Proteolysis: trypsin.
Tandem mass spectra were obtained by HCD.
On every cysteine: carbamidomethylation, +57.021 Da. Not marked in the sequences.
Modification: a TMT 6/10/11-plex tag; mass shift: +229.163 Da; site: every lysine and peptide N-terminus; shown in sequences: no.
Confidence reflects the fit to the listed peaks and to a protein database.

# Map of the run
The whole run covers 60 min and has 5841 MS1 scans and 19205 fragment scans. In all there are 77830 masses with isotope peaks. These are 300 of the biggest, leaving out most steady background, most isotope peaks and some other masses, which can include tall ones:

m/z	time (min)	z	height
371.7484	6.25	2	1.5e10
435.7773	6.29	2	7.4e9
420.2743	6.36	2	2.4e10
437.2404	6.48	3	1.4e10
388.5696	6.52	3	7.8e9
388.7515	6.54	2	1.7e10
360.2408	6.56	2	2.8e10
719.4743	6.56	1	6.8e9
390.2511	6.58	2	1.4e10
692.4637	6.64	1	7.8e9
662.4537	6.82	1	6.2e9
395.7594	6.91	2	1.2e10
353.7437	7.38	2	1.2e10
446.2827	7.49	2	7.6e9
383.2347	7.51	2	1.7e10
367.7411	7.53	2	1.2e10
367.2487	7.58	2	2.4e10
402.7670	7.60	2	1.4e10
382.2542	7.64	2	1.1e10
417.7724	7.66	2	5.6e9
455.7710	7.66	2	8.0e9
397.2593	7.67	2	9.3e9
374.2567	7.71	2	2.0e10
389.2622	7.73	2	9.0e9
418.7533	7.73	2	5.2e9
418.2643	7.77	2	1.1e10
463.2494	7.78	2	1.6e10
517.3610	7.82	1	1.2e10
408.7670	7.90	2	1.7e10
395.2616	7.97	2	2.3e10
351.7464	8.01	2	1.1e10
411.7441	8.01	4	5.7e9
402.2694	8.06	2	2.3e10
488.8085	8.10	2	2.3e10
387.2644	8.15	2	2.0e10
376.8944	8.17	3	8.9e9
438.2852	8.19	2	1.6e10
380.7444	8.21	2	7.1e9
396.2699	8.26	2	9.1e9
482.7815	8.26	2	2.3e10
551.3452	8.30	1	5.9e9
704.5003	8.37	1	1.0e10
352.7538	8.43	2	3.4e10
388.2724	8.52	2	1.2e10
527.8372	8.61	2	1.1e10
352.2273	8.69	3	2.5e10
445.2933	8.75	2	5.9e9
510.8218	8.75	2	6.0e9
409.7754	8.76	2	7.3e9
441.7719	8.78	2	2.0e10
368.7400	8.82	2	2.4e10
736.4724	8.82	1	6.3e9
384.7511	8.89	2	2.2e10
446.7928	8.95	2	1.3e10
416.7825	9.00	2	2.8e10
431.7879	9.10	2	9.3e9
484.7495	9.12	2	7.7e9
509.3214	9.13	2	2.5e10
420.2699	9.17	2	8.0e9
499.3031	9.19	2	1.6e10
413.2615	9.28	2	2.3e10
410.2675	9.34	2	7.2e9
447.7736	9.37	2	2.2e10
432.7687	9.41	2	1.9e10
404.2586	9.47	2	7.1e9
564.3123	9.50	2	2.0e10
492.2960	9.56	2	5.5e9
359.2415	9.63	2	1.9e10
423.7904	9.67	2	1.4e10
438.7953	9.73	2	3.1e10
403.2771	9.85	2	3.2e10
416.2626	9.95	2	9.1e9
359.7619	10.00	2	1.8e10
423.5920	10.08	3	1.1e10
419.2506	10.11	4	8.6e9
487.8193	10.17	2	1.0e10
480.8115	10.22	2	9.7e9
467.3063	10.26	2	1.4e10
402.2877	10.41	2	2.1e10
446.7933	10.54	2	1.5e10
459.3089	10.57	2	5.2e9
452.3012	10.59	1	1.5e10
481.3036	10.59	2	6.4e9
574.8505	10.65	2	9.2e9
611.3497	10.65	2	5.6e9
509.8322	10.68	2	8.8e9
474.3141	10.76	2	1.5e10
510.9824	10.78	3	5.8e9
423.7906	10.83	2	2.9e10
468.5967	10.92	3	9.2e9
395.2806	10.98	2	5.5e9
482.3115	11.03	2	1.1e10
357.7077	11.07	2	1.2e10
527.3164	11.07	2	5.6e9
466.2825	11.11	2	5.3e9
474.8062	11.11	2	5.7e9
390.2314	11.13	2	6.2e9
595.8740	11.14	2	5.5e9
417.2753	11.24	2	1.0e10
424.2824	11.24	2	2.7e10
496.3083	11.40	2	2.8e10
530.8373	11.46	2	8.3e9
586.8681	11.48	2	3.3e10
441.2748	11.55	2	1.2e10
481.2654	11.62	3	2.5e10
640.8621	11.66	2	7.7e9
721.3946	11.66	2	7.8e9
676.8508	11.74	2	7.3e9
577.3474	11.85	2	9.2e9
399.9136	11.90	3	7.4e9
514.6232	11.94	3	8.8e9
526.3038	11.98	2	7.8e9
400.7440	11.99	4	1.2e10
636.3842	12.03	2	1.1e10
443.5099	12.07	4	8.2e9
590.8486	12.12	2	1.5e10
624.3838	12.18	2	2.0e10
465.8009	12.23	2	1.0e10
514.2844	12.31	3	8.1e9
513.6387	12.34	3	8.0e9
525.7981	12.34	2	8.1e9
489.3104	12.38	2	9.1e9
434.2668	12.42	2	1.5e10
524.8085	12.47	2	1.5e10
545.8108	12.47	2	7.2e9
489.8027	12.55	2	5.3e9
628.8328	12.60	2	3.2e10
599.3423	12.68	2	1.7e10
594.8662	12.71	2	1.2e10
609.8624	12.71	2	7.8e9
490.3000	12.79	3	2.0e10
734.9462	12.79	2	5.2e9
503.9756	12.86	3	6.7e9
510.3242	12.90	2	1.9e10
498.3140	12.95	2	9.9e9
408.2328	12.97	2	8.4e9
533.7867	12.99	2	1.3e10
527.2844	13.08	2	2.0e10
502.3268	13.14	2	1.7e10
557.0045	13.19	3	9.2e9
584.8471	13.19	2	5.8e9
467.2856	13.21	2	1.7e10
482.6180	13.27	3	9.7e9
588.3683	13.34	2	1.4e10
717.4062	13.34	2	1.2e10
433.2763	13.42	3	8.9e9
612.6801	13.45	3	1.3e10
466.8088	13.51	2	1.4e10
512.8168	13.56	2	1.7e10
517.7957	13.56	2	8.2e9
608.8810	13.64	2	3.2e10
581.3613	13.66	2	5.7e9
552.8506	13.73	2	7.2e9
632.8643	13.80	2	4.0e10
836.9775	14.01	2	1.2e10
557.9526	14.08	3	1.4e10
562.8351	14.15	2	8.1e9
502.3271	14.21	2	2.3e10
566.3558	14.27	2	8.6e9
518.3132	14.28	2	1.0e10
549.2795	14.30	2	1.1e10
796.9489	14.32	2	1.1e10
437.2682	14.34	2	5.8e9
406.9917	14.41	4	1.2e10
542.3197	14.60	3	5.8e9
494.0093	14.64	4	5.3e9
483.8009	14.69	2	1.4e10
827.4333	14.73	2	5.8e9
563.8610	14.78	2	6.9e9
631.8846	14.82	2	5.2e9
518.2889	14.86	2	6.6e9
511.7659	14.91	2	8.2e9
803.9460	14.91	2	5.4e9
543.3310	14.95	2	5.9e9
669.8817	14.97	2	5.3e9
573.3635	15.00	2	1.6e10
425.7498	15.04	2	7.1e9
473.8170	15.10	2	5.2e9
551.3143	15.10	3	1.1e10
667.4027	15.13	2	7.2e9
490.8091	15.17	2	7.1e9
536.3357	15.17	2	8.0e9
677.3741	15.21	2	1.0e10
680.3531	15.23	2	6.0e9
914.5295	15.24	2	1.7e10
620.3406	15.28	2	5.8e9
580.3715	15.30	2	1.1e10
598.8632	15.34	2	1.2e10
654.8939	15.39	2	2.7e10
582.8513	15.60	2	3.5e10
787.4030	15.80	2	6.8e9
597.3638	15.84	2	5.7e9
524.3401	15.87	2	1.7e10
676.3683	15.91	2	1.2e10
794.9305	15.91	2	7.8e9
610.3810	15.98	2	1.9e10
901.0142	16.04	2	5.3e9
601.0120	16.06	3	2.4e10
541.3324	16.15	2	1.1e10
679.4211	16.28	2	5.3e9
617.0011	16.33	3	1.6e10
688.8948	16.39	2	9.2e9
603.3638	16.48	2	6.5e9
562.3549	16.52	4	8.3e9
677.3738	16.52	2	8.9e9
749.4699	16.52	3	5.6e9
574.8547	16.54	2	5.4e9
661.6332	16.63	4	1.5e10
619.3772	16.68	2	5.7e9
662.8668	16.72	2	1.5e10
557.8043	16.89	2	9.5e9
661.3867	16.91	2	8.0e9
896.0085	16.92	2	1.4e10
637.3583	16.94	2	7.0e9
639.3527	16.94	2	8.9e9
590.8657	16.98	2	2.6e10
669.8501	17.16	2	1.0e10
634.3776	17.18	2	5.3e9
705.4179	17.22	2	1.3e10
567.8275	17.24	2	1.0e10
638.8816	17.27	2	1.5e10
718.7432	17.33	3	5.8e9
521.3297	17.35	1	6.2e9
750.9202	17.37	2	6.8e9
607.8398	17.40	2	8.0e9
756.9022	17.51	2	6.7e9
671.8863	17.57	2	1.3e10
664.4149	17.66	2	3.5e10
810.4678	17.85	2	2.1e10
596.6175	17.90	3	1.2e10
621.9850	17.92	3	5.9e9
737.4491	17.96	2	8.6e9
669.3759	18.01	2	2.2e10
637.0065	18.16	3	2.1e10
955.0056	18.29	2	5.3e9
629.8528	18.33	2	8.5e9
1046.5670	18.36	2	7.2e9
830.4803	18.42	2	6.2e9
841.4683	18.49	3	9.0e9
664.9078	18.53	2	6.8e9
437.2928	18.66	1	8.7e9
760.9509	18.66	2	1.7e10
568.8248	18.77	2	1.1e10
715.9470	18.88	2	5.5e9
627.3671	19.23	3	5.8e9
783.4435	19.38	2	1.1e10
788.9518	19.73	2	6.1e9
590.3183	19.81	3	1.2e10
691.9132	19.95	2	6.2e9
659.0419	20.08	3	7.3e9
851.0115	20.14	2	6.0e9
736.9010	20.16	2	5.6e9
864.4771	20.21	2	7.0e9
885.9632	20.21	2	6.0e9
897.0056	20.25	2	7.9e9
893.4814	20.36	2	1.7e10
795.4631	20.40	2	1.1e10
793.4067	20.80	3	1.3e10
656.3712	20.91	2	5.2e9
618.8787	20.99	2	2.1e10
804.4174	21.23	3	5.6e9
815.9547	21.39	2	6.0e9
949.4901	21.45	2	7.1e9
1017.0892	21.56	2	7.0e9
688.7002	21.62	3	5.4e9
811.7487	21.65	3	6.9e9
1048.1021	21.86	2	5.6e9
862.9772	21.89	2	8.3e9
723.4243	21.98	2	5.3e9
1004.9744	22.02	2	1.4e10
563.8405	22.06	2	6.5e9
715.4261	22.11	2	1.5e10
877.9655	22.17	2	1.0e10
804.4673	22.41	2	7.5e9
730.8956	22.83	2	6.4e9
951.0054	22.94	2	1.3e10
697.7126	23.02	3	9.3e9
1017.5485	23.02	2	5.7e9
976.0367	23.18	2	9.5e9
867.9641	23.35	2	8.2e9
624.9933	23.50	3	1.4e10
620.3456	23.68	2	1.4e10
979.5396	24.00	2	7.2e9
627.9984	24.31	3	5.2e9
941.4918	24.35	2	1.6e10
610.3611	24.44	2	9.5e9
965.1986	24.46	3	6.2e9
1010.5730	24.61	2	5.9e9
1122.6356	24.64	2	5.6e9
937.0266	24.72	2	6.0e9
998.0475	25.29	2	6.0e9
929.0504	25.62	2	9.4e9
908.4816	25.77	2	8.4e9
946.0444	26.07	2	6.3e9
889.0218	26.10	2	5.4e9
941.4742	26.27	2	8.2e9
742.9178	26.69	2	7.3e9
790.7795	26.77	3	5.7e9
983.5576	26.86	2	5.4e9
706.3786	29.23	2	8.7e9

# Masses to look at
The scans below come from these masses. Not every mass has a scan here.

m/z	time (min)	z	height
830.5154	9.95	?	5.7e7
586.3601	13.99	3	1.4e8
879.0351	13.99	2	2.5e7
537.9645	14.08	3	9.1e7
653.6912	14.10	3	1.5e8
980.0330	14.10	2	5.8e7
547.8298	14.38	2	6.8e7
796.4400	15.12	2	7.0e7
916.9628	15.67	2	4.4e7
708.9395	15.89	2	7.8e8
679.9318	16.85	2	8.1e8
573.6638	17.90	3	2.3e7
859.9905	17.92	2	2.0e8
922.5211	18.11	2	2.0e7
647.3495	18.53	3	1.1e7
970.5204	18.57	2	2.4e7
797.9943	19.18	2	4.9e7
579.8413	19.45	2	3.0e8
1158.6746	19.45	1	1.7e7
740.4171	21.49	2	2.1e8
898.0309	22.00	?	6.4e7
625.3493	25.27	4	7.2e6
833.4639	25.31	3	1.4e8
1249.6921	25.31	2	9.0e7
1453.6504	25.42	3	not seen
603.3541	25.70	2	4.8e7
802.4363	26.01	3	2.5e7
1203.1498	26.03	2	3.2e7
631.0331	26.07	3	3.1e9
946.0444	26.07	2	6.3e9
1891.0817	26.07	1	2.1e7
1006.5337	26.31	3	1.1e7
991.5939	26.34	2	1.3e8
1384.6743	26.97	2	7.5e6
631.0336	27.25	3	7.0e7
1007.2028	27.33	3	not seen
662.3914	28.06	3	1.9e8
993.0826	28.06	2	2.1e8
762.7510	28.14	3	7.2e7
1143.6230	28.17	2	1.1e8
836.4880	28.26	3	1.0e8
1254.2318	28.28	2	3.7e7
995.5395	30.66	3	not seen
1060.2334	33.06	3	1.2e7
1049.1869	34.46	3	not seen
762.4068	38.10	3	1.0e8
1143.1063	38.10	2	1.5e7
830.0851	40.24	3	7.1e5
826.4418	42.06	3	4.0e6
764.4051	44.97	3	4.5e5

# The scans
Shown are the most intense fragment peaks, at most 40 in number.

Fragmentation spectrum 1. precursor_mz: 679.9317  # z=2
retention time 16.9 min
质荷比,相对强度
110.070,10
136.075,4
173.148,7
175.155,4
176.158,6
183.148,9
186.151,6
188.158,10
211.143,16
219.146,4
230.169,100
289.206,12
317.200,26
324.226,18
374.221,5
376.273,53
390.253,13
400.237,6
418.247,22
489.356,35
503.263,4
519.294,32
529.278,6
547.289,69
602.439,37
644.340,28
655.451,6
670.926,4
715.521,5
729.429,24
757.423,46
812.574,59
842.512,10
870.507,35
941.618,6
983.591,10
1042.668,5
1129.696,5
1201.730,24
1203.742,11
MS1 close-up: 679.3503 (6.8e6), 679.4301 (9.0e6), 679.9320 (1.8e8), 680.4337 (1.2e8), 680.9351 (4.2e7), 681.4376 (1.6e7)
Candidates:
* STEPILIK (99%)
Annotation:
183.148: int. PI-28
211.143: int. PI
230.169: tag ion
289.206: a1
317.200: b1
324.226: int. PIL
376.273: y1
390.253: a2
400.237: b2-18
418.247: b2
489.356: y2
519.294: a3
529.278: b3-18
547.289: b3
602.439: y3
644.340: b4
670.926: prec-18(2+)
715.521: y4
729.429: a5
757.423: b5
812.574: y5
842.512: a6
870.507: b6
941.618: y6
983.591: b7
1042.668: y7

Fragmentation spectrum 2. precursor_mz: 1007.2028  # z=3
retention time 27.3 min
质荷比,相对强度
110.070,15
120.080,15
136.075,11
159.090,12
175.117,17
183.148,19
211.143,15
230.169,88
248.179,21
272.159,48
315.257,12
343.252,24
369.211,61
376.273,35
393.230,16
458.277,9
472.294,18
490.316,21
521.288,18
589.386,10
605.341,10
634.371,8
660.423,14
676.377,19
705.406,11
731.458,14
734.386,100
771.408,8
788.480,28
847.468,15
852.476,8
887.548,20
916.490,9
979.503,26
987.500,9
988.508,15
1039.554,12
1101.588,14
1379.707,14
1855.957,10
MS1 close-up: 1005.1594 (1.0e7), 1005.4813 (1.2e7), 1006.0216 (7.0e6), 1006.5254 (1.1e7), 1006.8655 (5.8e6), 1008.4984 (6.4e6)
Candidates:
* IFVAAGVTDTGLTSSTEVYSIADNK isolated at M+2 (90%)
Annotation:
120.080: Imm-F
136.075: Imm-Y
230.169: tag ion
272.159: int. TGL
315.257: a1
343.252: b1
376.273: y1
490.316: b2
589.386: b3
605.341: y3
660.423: b4
676.377: y4
731.458: b5
788.480: b6
887.548: b7
1039.554: y7

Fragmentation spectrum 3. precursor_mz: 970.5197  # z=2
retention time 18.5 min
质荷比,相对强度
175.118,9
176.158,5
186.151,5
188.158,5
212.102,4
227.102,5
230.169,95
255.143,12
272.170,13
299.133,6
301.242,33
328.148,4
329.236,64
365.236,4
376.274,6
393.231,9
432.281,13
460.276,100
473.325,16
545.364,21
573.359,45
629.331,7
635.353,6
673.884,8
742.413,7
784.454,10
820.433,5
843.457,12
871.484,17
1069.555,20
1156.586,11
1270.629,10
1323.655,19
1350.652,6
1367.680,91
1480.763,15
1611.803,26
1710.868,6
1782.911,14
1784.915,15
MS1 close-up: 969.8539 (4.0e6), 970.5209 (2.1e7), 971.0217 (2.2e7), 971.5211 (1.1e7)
Candidates:
* VMLPNSPETLGQATPR (99%)
Annotation:
175.118: y1
212.102: int. PN
227.102: int. PE
230.169: tag ion
255.143: y2-17
272.170: y2
299.133: int. PNS
301.242: a1
328.148: int. PET
329.236: b1
432.281: a2
460.276: b2
545.364: a3
573.359: b3
629.331: y6
742.413: y7
784.454: b5
843.457: y8
871.484: b6
1069.555: y10
1156.586: y11
1270.629: y12
1350.652: y13-17
1367.680: y13
1480.763: y14
1611.803: y15

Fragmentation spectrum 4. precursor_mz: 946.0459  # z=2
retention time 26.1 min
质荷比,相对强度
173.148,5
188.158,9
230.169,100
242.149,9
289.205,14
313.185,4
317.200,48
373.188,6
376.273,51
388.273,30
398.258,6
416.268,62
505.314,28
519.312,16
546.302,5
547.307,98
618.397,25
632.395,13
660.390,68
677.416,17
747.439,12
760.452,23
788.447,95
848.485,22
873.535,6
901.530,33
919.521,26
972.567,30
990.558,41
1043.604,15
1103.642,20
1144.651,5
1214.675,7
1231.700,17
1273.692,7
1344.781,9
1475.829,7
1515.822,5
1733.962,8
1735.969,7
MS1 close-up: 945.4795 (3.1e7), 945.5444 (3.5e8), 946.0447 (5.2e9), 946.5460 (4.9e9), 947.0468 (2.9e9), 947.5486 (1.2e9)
Candidates:
* SVMLQIAATELEK (99%)
Annotation:
230.169: tag ion
242.149: int. LQ
289.205: a1
313.185: int. QIA
317.200: b1
373.188: int. MLQ
376.273: y1
388.273: a2
398.258: b2-18
416.268: b2
505.314: y2
519.312: a3
547.307: b3
618.397: y3
632.395: a4
660.390: b4
747.439: y4
760.452: a5
788.447: b5
848.485: y5
873.535: a6
901.530: b6
919.521: y6
972.567: b7
990.558: y7
1043.604: b8
1103.642: y8
1144.651: b9
1214.675: y9-17
1231.700: y9
1273.692: b10
1344.781: y10
1475.829: y11
1515.822: b12

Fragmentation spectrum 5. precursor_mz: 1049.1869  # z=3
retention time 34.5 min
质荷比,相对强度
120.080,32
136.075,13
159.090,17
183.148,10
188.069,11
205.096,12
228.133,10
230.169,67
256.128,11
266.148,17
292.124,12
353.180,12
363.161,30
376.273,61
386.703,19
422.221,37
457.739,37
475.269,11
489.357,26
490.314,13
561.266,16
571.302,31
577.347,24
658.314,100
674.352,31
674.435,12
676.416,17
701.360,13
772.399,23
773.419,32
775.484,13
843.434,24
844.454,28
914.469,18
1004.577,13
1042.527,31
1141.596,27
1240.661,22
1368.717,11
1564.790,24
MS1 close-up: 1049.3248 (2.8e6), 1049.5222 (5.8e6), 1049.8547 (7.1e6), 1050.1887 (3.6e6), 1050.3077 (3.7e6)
Candidates:
* GSTPEAAAQVVQWVSFADSDIVPPASTW (90%)
Annotation:
120.080: Imm-F
159.090: Imm-W
205.096: y1
230.169: tag ion
256.128: int. PAS
266.148: int. PPA
353.180: int. PPAS
475.269: b3
561.266: y5
658.314: y6
701.360: b5
772.399: b6
843.434: b7
914.469: b8
1042.527: b9
1141.596: b10
1240.661: b11
1368.717: b12

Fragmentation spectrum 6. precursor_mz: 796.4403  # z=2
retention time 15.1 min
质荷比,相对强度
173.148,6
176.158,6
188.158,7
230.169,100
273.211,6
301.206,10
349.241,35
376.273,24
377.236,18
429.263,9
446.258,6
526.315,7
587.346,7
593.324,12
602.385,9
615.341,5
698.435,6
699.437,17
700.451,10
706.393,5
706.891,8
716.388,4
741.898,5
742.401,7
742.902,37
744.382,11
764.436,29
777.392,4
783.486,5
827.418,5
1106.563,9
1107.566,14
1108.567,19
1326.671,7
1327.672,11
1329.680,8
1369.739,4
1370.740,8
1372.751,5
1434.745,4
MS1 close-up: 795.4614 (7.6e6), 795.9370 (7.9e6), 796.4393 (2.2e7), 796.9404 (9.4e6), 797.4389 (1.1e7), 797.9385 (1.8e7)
Candidates:
* TWIQQSENK (70%)
* AQWEM(+15.99)PQVK isolated at M+1 (5%)
The fragments do not clearly separate these candidates.
Annotation under the best match:
230.169: tag ion
376.273: y1
602.385: a3
706.393: y4

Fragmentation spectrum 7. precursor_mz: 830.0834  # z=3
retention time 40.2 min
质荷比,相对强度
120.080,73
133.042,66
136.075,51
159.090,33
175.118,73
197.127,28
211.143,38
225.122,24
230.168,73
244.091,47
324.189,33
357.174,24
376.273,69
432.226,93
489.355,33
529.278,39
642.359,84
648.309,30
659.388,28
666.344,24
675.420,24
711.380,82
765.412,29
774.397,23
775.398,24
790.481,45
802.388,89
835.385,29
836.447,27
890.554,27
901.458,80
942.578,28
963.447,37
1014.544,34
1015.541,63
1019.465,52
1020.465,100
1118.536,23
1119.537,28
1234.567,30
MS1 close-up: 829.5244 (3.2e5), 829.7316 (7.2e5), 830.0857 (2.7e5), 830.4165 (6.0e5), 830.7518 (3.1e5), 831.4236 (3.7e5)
Candidates:
* SDPLCVLLQDVGGAWAELCR (99%)
Annotation:
133.042: Imm-C(cam)
159.090: Imm-W
175.118: y1
230.168: tag ion
357.174: int. LQD
432.226: b2
529.278: b3
642.359: b4
648.309: y5
774.397: a5
802.388: b5
901.458: b6
1014.544: b7
1019.465: y9
1118.536: y10
1119.537: y10 isotope

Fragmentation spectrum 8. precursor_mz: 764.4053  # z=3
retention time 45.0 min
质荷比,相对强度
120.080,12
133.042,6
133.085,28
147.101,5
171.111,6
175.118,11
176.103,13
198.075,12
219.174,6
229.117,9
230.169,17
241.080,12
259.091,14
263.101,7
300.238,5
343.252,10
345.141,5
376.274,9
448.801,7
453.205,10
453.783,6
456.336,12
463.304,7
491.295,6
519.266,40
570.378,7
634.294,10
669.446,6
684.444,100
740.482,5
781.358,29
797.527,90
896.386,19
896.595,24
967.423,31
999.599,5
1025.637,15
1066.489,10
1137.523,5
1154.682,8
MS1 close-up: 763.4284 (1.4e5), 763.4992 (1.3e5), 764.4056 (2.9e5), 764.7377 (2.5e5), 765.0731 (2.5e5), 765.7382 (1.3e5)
Candidates:
* ILLDLVEEAVADFDACIR (99%)
Annotation:
120.080: Imm-F
133.042: Imm-C(cam)
171.111: int. AV
175.118: y1
229.117: int. LD
230.169: tag ion
241.080: int. EE-18
259.091: int. EE
263.101: int. DF
343.252: b1
456.336: b2
519.266: y4
634.294: y5
684.444: b4
781.358: y6
797.527: b5
896.386: y7
896.595: b6
967.423: y8
1025.637: b7
1066.489: y9
1137.523: y10
1154.682: b8

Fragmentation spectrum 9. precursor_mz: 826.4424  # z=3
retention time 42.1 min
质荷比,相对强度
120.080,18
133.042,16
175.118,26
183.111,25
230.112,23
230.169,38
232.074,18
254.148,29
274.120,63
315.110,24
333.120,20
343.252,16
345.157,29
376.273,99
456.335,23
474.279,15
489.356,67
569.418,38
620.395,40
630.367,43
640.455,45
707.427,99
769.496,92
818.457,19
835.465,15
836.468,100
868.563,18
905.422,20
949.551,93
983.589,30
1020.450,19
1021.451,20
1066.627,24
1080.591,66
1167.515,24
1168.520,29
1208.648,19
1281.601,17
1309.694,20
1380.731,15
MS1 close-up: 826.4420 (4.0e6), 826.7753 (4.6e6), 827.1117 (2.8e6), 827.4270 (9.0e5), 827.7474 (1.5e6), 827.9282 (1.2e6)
Candidates:
* LLLAEVDTLLFDCDGVLWR (99%)
Annotation:
120.080: Imm-F
133.042: Imm-C(cam)
175.118: y1
230.169: tag ion
343.252: b1
456.335: b2
474.279: y3
569.418: b3
630.367: y5
640.455: b4
769.496: b5
868.563: b6
905.422: y7
983.589: b7
1020.450: y8
1021.451: y8 isotope
1066.627: b8-18
1167.515: y9
1168.520: y9 isotope

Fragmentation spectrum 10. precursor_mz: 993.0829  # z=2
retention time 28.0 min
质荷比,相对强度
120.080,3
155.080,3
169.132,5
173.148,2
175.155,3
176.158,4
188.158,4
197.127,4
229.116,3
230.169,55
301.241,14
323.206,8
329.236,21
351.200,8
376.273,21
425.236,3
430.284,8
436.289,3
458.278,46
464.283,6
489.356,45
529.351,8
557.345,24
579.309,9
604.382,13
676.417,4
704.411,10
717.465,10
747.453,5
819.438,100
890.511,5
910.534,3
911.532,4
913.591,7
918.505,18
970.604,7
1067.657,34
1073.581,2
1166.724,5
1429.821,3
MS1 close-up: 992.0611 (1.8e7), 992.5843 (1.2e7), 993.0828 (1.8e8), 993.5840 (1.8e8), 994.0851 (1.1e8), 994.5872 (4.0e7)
Candidates:
* VEVFDVPGPVLDLK (99%)
Annotation:
120.080: Imm-F
155.080: int. PG
169.132: int. VP-28
197.127: int. VP
229.116: int. EV
230.169: tag ion
301.241: a1
329.236: b1
351.200: int. VPGP
376.273: y1
425.236: int. PVLD
430.284: a2
458.278: b2
464.283: int. PGPVL
489.356: y2
529.351: a3
557.345: b3
579.309: int. PGPVLD
604.382: y3
676.417: a4
704.411: b4
717.465: y4
819.438: b5
890.511: a6
913.591: y6
918.505: b6
970.604: y7
1067.657: y8
1166.724: y9

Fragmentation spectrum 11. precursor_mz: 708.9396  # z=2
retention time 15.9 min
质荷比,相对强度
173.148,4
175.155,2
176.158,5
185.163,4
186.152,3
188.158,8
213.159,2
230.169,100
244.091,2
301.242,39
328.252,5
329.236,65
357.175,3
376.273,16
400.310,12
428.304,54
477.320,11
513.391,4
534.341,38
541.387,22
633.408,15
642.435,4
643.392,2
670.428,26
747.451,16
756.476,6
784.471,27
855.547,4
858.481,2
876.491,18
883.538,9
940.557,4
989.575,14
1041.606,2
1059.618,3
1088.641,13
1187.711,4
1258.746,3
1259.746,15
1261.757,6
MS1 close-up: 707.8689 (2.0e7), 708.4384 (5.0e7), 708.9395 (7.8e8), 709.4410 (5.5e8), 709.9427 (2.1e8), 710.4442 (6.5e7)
Candidates:
* VVIENVGTK (99%)
Annotation:
185.163: int. VI-28
213.159: int. VI
230.169: tag ion
244.091: int. EN
301.242: a1
329.236: b1
357.175: int. IEN
376.273: y1
400.310: a2
428.304: b2
477.320: y2
513.391: a3
534.341: y3
541.387: b3
633.408: y4
642.435: a4
670.428: b4
747.451: y5
756.476: a5
784.471: b5
855.547: a6
858.481: y6-18
876.491: y6
883.538: b6
940.557: b7
989.575: y7
1041.606: b8
1088.641: y8

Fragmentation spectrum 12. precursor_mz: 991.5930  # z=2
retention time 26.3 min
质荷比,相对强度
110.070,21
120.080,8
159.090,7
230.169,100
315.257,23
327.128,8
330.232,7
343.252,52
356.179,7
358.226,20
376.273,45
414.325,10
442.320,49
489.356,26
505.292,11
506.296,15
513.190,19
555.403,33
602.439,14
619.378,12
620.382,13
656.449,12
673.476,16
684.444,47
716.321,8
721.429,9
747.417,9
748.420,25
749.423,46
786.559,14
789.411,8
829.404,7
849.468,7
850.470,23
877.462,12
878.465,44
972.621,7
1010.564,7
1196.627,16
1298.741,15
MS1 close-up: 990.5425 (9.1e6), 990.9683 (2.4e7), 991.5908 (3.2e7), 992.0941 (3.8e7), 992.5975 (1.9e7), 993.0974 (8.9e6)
Candidates:
* LVLEPNDADIALLK (99%)
Annotation:
230.169: tag ion
315.257: a1
327.128: int. PND
343.252: b1
376.273: y1
414.325: a2
442.320: b2
489.356: y2
513.190: int. PNDAD
555.403: b3
602.439: y3
656.449: y4-17
673.476: y4
684.444: b4
786.559: y5
972.621: y7
1010.564: b7
1196.627: b9
1298.741: y10

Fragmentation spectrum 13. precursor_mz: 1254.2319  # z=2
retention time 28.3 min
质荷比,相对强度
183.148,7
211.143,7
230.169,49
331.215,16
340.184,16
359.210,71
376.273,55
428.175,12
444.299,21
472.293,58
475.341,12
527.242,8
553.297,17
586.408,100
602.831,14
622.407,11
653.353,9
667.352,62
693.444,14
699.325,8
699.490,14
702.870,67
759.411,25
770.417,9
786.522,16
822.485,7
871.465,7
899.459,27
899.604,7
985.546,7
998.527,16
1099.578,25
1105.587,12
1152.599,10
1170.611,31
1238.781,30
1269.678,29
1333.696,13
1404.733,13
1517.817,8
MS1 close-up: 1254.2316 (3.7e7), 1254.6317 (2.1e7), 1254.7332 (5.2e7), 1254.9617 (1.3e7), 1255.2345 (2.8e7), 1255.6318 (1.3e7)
Candidates:
* EIPSNEVTAVPLEISLPLK (99%)
Annotation:
183.148: int. IP-28
211.143: int. IP
230.169: tag ion
331.215: a1
340.184: int. PLE
359.210: b1
376.273: y1
428.175: int. PSNE
444.299: a2
472.293: b2
527.242: int. PSNEV
586.408: y3
699.490: y4
770.417: b5
786.522: y5
871.465: a6
899.459: b6
899.604: y6
998.527: b7
1099.578: b8
1152.599: b9-18
1170.611: b9
1238.781: y9
1269.678: b10
Likely also present: MKEEEVEALLAGQEDSNGCINYEAFVK, charge 3, m/z 1254.30; its peaks: y2 475.341, y3 622.407, y4 693.444, y5 822.485, y6 985.546, b5 1105.587, b7 1333.696, b8 1404.733, b9 1517.817

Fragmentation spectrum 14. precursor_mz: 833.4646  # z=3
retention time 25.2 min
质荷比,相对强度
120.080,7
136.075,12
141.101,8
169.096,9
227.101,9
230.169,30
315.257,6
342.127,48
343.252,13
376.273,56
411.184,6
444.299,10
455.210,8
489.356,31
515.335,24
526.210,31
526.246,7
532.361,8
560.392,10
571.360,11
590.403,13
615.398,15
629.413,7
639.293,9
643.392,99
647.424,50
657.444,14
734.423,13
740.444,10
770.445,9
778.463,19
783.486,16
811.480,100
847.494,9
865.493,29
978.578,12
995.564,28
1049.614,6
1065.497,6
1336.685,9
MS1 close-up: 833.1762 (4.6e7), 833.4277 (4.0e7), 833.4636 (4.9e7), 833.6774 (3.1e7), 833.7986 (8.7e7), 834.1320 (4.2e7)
Candidates:
* LTAQPAPSPEDLALSMGTIK (99%)
Annotation:
141.101: int. PA-28
169.096: int. PA
227.101: int. PE
230.169: tag ion
315.257: a1
342.127: int. PED
343.252: b1
376.273: y1
411.184: int. PSPE
444.299: b2
455.210: int. PEDL
489.356: y2
515.335: b3
526.210: int. PSPED
526.246: int. PEDLA
590.403: y3
615.398: a4
629.413: y4-18
639.293: int. PSPEDL
643.392: b4
647.424: y4
740.444: b5
778.463: y5
783.486: a6
811.480: b6
865.493: y6
978.578: y7
995.564: b8
1049.614: y8
1336.685: b11

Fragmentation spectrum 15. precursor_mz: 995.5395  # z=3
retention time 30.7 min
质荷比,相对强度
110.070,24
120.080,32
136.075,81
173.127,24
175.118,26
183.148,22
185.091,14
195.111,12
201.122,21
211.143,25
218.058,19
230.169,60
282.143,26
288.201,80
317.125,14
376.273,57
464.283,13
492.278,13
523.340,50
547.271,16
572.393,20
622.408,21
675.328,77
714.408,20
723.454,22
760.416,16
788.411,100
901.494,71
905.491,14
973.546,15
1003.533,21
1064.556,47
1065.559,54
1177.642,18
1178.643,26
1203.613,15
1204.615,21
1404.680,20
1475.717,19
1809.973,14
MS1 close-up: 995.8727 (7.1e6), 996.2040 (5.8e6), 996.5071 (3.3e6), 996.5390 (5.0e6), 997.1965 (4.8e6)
Candidates:
* EGMQLIYLPPSPLLAESTTPITDIR (90%)
Annotation:
136.075: Imm-Y
175.118: y1
183.148: int. LP-28
185.091: int. PS
195.111: int. PP
211.143: int. LP
230.169: tag ion
282.143: int. PPS
288.201: y2
317.125: int. GMQ
492.278: int. PPSPL
547.271: b3
675.328: b4
714.408: y6
760.416: a5
788.411: b5
901.494: b6
1003.533: y9
1064.556: b7
1065.559: b7 isotope
1177.642: b8
1178.643: b8 isotope
1203.613: y11
1204.615: y11 isotope

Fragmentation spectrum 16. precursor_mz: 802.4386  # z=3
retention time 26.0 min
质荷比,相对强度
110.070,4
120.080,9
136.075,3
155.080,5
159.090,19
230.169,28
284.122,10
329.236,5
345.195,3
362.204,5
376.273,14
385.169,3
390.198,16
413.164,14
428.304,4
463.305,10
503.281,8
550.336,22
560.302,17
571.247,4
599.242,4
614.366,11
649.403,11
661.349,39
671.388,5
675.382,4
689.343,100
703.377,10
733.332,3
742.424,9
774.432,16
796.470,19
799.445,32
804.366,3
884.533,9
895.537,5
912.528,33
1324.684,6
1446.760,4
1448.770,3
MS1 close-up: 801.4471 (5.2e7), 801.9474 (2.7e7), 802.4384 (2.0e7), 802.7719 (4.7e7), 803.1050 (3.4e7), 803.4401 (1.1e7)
Candidates:
* VVADGAGLPGEEWVFVSSK (99%)
Annotation:
120.080: Imm-F
155.080: int. PG
159.090: Imm-W
230.169: tag ion
284.122: int. PGE
329.236: b1
376.273: y1
413.164: int. PGEE
428.304: b2
463.305: y2
550.336: y3
599.242: int. PGEEW
614.366: b4
649.403: y4
661.349: y9-18(2+)
671.388: b5
742.424: b6
796.470: y5
799.445: b7
884.533: a8
895.537: y6
912.528: b8
1324.684: b12

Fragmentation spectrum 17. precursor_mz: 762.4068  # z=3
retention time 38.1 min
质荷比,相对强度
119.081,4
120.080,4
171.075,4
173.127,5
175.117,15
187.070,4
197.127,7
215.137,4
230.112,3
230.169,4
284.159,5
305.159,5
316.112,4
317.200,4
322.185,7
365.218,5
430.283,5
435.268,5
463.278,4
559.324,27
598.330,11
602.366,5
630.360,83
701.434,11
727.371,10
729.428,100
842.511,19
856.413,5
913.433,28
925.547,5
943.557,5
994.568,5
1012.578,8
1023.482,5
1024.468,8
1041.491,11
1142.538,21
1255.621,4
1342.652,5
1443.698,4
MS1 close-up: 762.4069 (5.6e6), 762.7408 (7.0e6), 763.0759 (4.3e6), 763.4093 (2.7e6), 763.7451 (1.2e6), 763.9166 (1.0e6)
Candidates:
* SLEAVITSLTQGEEYLFR (99%)
Annotation:
120.080: Imm-F
175.117: y1
187.070: int. GE
197.127: int. IT-18
215.137: int. IT
230.112: int. TQ
230.169: tag ion
305.159: y2-17
316.112: int. GEE
317.200: b1
322.185: y2
430.283: b2
435.268: y3
559.324: b3
598.330: y4
602.366: a4
630.360: b4
701.434: a5
727.371: y5
729.428: b5
842.511: b6
856.413: y6
913.433: y7
925.547: b7-18
943.557: b7
1012.578: b8-18
1023.482: y8-18
1024.468: y8-17
1041.491: y8
1142.538: y9
1255.621: y10
1342.652: y11
1443.698: y12

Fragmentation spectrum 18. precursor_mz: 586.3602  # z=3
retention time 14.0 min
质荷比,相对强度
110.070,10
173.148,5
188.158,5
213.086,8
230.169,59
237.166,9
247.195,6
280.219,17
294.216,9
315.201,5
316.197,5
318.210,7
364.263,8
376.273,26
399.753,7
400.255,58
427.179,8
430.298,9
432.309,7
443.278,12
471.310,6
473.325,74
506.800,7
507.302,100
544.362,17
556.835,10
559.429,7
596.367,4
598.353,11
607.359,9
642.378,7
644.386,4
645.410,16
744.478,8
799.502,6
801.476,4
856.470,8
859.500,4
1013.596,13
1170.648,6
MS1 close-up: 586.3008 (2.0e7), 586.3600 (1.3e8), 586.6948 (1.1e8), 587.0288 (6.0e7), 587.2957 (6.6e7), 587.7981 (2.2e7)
Candidates:
* KPDVDVTAPK (99%)
Annotation:
213.086: int. PD
230.169: tag ion
237.166: y2(2+)
294.216: b1(2+)
376.273: y1
400.255: b3(2+)
427.179: int. PDVD
473.325: y2
507.302: b5(2+)
544.362: y3
556.835: b6(2+)
559.429: a1
598.353: b7-18(2+)
607.359: b7(2+)
645.410: y4
744.478: y5
799.502: b3
859.500: y6
1013.596: b5
1170.648: y9

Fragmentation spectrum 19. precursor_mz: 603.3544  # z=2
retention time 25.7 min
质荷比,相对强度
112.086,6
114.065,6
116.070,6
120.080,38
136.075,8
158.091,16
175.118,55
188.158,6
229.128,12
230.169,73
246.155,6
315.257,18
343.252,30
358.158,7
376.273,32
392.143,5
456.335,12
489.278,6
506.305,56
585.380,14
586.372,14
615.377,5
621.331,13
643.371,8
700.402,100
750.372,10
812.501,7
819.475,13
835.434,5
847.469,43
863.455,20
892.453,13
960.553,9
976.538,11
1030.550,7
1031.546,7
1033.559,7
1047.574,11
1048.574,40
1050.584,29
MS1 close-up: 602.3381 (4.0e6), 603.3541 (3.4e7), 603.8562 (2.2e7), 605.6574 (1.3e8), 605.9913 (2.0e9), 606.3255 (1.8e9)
Candidates:
* LIEDFLAR (99%)
Annotation:
112.086: Imm-R-17
120.080: Imm-F
158.091: y1-17
175.118: y1
229.128: y2-17
230.169: tag ion
246.155: y2
315.257: a1
343.252: b1
358.158: int. IED
392.143: int. EDF
456.335: b2
489.278: y4-17
506.305: y4
585.380: b3
621.331: y5
700.402: b4
750.372: y6
819.475: a5
847.469: b5
863.455: y7
960.553: b6

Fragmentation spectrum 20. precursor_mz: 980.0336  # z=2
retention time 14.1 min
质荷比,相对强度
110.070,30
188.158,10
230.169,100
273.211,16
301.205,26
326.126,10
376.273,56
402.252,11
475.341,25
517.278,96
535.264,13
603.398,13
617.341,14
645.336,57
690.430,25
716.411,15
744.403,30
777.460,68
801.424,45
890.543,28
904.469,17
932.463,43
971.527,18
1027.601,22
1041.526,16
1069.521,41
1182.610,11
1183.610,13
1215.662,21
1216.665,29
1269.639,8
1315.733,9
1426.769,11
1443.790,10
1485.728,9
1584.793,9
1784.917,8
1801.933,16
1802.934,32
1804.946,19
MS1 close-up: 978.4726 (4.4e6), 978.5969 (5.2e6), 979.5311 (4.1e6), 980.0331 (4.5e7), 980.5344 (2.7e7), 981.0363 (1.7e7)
Candidates:
* ATDQVGMHISSQVK (99%)
Annotation:
110.070: Imm-H
230.169: tag ion
273.211: a1
301.205: b1
326.126: int. GMH
376.273: y1
402.252: b2
475.341: y2
517.278: b3
535.264: b8(2+)
603.398: y3
617.341: a4
645.336: b4
690.430: y4
716.411: a5
744.403: b5
777.460: y5
801.424: b6
890.543: y6
904.469: a7
932.463: b7
971.527: prec-17(2+)
1027.601: y7
1041.526: a8
1069.521: b8
1182.610: b9
1183.610: b9 isotope
1215.662: y9
1216.665: y9 isotope
1269.639: b10

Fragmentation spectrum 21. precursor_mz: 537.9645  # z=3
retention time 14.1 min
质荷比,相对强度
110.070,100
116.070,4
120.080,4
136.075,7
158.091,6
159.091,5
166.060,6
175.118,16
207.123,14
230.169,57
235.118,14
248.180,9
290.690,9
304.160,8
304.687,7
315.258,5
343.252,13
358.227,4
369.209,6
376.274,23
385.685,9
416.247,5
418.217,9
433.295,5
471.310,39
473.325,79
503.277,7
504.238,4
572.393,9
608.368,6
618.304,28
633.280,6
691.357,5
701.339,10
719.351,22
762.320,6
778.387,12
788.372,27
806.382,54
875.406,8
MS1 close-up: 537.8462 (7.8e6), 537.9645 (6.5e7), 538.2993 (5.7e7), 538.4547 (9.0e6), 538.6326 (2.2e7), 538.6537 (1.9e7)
Candidates:
* WSDTSPHVPK (99%)
Annotation:
110.070: Imm-H
159.091: Imm-W
207.123: int. PH-28
230.169: tag ion
235.118: int. PH
376.274: y1
416.247: b1
473.325: y2
503.277: b2
572.393: y3
618.304: b3
691.357: a4
701.339: b4-18
719.351: b4
778.387: a5
788.372: b5-18
806.382: b5

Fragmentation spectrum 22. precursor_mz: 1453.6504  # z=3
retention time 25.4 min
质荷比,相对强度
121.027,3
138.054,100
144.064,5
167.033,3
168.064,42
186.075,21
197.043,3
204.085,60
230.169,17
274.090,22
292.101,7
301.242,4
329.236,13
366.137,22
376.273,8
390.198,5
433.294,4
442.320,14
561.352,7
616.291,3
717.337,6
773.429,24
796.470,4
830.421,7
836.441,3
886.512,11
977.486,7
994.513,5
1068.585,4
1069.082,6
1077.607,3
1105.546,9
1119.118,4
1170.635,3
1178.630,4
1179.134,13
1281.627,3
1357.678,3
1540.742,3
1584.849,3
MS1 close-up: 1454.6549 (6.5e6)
Candidates: no confident match

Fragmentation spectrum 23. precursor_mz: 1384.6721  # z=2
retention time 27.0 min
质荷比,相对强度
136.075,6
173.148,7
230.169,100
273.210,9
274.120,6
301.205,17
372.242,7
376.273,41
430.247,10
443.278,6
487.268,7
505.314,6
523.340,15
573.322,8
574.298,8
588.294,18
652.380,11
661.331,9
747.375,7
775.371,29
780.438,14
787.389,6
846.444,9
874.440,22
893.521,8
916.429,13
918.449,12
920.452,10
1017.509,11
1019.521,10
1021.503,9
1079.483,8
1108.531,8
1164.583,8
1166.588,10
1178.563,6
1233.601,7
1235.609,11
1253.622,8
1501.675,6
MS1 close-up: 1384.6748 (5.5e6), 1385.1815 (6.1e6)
Candidates:
* WGDAGAEYVVESTGNFTTM(+15.99)EK isolated at M+2 (55%)
* WGDAGAEYVMESTGVFTTMEK isolated at M+1 (30%)
The fragments do not clearly separate these candidates.
Annotation under the best match:
136.075: Imm-Y
230.169: tag ion
376.273: y1
505.314: y2
588.294: b3
787.389: b6
916.429: b7
1079.483: b8
1178.563: b9

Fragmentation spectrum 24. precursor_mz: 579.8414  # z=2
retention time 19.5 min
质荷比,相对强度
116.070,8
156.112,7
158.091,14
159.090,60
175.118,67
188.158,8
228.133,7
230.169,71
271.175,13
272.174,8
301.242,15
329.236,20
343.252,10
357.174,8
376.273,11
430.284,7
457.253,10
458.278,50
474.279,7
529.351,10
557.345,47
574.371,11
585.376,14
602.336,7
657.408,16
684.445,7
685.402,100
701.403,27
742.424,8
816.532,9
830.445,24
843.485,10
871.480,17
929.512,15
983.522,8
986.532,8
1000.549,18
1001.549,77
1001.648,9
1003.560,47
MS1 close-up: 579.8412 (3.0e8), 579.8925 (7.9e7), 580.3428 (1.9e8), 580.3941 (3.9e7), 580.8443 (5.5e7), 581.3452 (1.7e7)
Candidates:
* VEVQWLR (99%)
Annotation:
158.091: y1-17
159.090: Imm-W
175.118: y1
228.133: int. VQ
230.169: tag ion
271.175: y2-17
301.242: a1
329.236: b1
357.174: int. EVQ
430.284: a2
457.253: y3-17
458.278: b2
474.279: y3
529.351: a3
557.345: b3
602.336: y4
657.408: a4
685.402: b4
701.403: y5
830.445: y6
843.485: a5
871.480: b5

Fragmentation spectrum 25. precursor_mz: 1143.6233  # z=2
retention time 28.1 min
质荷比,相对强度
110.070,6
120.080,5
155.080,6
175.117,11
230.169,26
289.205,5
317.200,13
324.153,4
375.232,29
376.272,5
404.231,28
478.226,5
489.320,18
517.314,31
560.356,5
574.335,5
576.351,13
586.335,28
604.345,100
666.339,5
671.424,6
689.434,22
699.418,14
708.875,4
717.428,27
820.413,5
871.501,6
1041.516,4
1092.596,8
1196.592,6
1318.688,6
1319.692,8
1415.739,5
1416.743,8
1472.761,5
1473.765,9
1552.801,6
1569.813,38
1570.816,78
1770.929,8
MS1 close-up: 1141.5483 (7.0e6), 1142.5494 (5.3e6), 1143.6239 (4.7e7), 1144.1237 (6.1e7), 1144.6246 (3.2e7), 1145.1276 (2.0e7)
Candidates:
* SSISIPGPPETLQIFDISR (99%)
Annotation:
120.080: Imm-F
155.080: int. PG
175.117: y1
230.169: tag ion
289.205: a1
317.200: b1
324.153: int. PPE
375.232: y3
404.231: b2
478.226: int. PGPPE
489.320: a3
517.314: b3
576.351: a4
586.335: b4-18
604.345: b4
666.339: int. PPETLQ
689.434: a5
699.418: b5-18
717.428: b5
871.501: b7
1092.596: y9
1318.688: y11
1319.692: y11 isotope
1415.739: y12
1416.743: y12 isotope
1472.761: y13
1473.765: y13 isotope
1552.801: y14-17
1569.813: y14

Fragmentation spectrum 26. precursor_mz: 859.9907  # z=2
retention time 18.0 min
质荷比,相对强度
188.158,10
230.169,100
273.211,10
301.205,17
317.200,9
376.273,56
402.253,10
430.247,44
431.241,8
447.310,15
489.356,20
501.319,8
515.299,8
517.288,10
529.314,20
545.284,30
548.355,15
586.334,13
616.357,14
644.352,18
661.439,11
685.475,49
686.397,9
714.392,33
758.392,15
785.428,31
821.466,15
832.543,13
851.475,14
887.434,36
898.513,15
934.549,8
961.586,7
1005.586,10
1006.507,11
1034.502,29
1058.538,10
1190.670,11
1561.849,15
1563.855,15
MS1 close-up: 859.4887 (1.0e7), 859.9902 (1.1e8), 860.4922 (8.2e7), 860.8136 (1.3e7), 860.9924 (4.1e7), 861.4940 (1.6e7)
Candidates:
* AEVGQALCLTAK (99%)
Annotation:
230.169: tag ion
273.211: a1
301.205: b1
376.273: y1
402.253: a2
430.247: b2
447.310: y2
501.319: a3
529.314: b3
548.355: y3
586.334: b4
661.439: y4
686.397: a5
714.392: b5
785.428: b6
821.466: y5
851.475: prec-17(2+)
898.513: b7
934.549: y6
1005.586: y7
1058.538: b8
1190.670: y9

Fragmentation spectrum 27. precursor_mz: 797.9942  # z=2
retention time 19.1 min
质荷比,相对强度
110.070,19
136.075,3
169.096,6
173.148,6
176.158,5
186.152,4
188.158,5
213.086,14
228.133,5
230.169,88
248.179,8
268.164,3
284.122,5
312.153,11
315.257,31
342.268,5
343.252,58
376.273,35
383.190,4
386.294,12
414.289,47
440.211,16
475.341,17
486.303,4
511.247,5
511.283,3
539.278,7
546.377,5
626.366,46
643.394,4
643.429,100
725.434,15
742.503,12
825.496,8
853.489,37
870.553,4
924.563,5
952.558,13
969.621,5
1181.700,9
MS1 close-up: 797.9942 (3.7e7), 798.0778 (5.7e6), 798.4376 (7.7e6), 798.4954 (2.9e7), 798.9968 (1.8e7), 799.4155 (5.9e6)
Candidates:
* LAPDVQVPAVK (99%)
Annotation:
169.096: int. AP
213.086: int. PD
228.133: int. VQ
230.169: tag ion
268.164: int. VPA
284.122: int. APD
312.153: int. PDV
315.257: a1
343.252: b1
376.273: y1
383.190: int. APDV
386.294: a2
414.289: b2
440.211: int. PDVQ
475.341: y2
539.278: int. PDVQV
546.377: y3
626.366: b4
643.429: y4
725.434: b5
742.503: y5
825.496: a6
853.489: b6
870.553: y6
924.563: a7
952.558: b7
969.621: y7
1181.700: y9

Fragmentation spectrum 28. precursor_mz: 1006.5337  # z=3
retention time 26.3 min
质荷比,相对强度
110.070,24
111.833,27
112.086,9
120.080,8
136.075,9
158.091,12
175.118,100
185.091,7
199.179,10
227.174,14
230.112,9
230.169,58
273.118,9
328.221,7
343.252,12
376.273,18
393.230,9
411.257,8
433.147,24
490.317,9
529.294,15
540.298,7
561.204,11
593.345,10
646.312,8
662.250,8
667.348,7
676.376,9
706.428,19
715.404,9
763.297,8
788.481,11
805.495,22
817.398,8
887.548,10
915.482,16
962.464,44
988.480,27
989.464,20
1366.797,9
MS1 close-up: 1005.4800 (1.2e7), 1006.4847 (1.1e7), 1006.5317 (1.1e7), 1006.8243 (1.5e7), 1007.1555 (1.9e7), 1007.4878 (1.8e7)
Candidates:
* IFVAAGVTDTGLTSSTEVYSIADNK (90%)
Annotation:
120.080: Imm-F
136.075: Imm-Y
230.169: tag ion
343.252: b1
376.273: y1
490.317: b2
676.376: y4
788.481: b6
887.548: b7

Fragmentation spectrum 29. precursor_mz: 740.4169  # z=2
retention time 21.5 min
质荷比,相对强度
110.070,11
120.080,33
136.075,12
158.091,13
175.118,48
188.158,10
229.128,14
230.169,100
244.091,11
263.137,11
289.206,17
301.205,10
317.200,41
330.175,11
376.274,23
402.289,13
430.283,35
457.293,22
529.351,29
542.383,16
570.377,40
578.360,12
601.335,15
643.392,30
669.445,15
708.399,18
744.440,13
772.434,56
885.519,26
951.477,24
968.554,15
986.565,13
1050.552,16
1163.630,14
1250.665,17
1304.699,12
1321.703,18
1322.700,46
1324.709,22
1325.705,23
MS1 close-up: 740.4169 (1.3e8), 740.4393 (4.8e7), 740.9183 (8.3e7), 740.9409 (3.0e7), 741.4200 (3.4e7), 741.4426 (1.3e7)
Candidates:
* SLVNELTFTAR (99%)
Annotation:
120.080: Imm-F
158.091: y1-17
175.118: y1
229.128: y2-17
230.169: tag ion
244.091: int. NE
289.206: a1
317.200: b1
330.175: y3-17
402.289: a2
430.283: b2
529.351: b3
643.392: b4
708.399: y6
744.440: a5
772.434: b5
885.519: b6
951.477: y8
968.554: b7-18
986.565: b7
1050.552: y9
1163.630: y10

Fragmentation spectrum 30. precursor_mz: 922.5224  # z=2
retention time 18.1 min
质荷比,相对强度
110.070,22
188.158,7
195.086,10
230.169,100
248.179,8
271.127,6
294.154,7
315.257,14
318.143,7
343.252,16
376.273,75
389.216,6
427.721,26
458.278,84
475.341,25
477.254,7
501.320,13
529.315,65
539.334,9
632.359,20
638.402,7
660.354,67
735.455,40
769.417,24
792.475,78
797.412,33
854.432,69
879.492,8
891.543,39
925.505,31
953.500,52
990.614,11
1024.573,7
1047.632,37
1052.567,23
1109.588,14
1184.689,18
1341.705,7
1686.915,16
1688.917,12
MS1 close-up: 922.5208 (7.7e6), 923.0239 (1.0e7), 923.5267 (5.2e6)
Candidates:
* IDAMHGVVGPYVK (99%)
Annotation:
110.070: Imm-H
195.086: int. HG
230.169: tag ion
294.154: int. HGV
315.257: a1
318.143: int. GPY
343.252: b1
376.273: y1
427.721: b6(2+)
458.278: b2
475.341: y2
477.254: b7(2+)
501.320: a3
529.315: b3
632.359: a4
638.402: y3
660.354: b4
735.455: y4
769.417: a5
792.475: y5
797.412: b5
854.432: b6
891.543: y6
925.505: a7
953.500: b7
990.614: y7
1024.573: a8
1047.632: y8
1052.567: b8
1109.588: b9
1184.689: y9

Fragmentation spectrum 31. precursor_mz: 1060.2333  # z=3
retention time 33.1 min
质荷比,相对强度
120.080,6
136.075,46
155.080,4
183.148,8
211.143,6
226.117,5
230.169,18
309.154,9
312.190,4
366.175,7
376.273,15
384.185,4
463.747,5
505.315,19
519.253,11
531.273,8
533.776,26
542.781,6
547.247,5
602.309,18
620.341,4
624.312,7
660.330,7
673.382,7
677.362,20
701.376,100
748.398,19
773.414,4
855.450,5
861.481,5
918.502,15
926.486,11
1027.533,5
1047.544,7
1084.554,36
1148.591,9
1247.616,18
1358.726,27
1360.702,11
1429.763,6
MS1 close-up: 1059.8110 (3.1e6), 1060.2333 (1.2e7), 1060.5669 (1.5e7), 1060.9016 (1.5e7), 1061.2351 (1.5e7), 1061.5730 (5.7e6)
Candidates:
* WDAVPGATGYLILYAPLTEGLAGDEK (99%)
Annotation:
136.075: Imm-Y
155.080: int. PG
183.148: int. PL-28
211.143: int. PL
226.117: int. PGA
230.169: tag ion
312.190: int. PLT
376.273: y1
384.185: int. PGATG
505.315: y2
531.273: b2
547.247: int. PGATGY
602.309: b3
620.341: y3
660.330: y4-17
673.382: a4
677.362: y4
701.376: b4
748.398: y5
855.450: b6
861.481: y6
918.502: y7
926.486: b7
1027.533: b8
1047.544: y8
1084.554: b9
1148.591: y9
1247.616: b10
1358.726: y11
1360.702: b11
1429.763: y12

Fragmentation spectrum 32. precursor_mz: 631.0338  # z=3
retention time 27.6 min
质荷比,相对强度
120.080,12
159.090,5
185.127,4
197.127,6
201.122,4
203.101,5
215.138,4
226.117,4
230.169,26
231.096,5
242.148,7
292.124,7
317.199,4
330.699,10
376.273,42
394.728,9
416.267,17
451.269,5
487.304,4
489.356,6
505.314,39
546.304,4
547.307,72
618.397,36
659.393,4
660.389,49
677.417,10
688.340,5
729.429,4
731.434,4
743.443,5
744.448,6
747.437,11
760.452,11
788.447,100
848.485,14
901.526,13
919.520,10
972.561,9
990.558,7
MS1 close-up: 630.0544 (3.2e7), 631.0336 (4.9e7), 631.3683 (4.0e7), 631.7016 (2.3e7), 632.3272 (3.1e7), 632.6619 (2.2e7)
Same neutral mass as scan 4, in a different charge state, but 2 min later. Shared peaks include scan 4's b7, y1, y2, y3, y4, y5, y6 and y7.
Candidates:
* SVMLQIAATELEK (99%)
Annotation:
185.127: int. IA
203.101: int. TE-28
230.169: tag ion
231.096: int. TE
242.148: int. LQ
317.199: b1
376.273: y1
416.267: b2
487.304: y2-18
505.314: y2
547.307: b3
618.397: y3
660.389: b4
729.429: y4-18
747.437: y4
760.452: a5
788.447: b5
848.485: y5
901.526: b6
919.520: y6
972.561: b7
990.558: y7

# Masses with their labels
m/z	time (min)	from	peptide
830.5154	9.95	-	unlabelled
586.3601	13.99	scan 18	KPDVDVTAPK
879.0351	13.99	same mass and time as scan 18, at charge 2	KPDVDVTAPK
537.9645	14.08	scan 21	WSDTSPHVPK
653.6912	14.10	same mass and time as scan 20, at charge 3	ATDQVGMHISSQVK
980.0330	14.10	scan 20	ATDQVGMHISSQVK
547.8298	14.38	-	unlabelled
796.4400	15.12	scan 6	TWIQQSENK (uncertain)
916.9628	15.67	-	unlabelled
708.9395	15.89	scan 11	VVIENVGTK
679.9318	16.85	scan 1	STEPILIK
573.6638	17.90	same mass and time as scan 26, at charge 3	AEVGQALCLTAK
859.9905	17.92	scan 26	AEVGQALCLTAK
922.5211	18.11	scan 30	IDAMHGVVGPYVK
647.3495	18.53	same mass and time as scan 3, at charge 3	VMLPNSPETLGQATPR
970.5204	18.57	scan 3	VMLPNSPETLGQATPR
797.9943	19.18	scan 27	LAPDVQVPAVK
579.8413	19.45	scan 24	VEVQWLR
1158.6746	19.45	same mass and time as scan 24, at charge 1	VEVQWLR
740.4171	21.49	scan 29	SLVNELTFTAR
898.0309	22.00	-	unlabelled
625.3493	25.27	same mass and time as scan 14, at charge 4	LTAQPAPSPEDLALSMGTIK
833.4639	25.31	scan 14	LTAQPAPSPEDLALSMGTIK
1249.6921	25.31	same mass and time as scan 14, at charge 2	LTAQPAPSPEDLALSMGTIK
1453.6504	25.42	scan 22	unlabelled
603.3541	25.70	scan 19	LIEDFLAR
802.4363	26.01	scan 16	VVADGAGLPGEEWVFVSSK
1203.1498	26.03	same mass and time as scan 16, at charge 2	VVADGAGLPGEEWVFVSSK
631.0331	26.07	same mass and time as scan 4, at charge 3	SVMLQIAATELEK
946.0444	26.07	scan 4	SVMLQIAATELEK
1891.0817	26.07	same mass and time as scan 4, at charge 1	SVMLQIAATELEK
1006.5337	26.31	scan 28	IFVAAGVTDTGLTSSTEVYSIADNK
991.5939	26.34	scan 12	LVLEPNDADIALLK
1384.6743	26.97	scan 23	WGDAGAEYVVESTGNFTTM(+15.99)EK isolated at M+2 (uncertain)
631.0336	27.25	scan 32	SVMLQIAATELEK
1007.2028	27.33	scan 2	IFVAAGVTDTGLTSSTEVYSIADNK isolated at M+2
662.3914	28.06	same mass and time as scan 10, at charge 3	VEVFDVPGPVLDLK
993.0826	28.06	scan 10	VEVFDVPGPVLDLK
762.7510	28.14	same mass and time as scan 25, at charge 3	SSISIPGPPETLQIFDISR
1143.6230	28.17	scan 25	SSISIPGPPETLQIFDISR
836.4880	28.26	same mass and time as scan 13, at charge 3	EIPSNEVTAVPLEISLPLK
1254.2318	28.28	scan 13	EIPSNEVTAVPLEISLPLK
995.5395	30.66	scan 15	EGMQLIYLPPSPLLAESTTPITDIR
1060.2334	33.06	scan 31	WDAVPGATGYLILYAPLTEGLAGDEK
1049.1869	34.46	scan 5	GSTPEAAAQVVQWVSFADSDIVPPASTW
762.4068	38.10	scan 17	SLEAVITSLTQGEEYLFR
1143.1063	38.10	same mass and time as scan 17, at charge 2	SLEAVITSLTQGEEYLFR
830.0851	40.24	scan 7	SDPLCVLLQDVGGAWAELCR
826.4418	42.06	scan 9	LLLAEVDTLLFDCDGVLWR
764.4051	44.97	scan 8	ILLDLVEEAVADFDACIR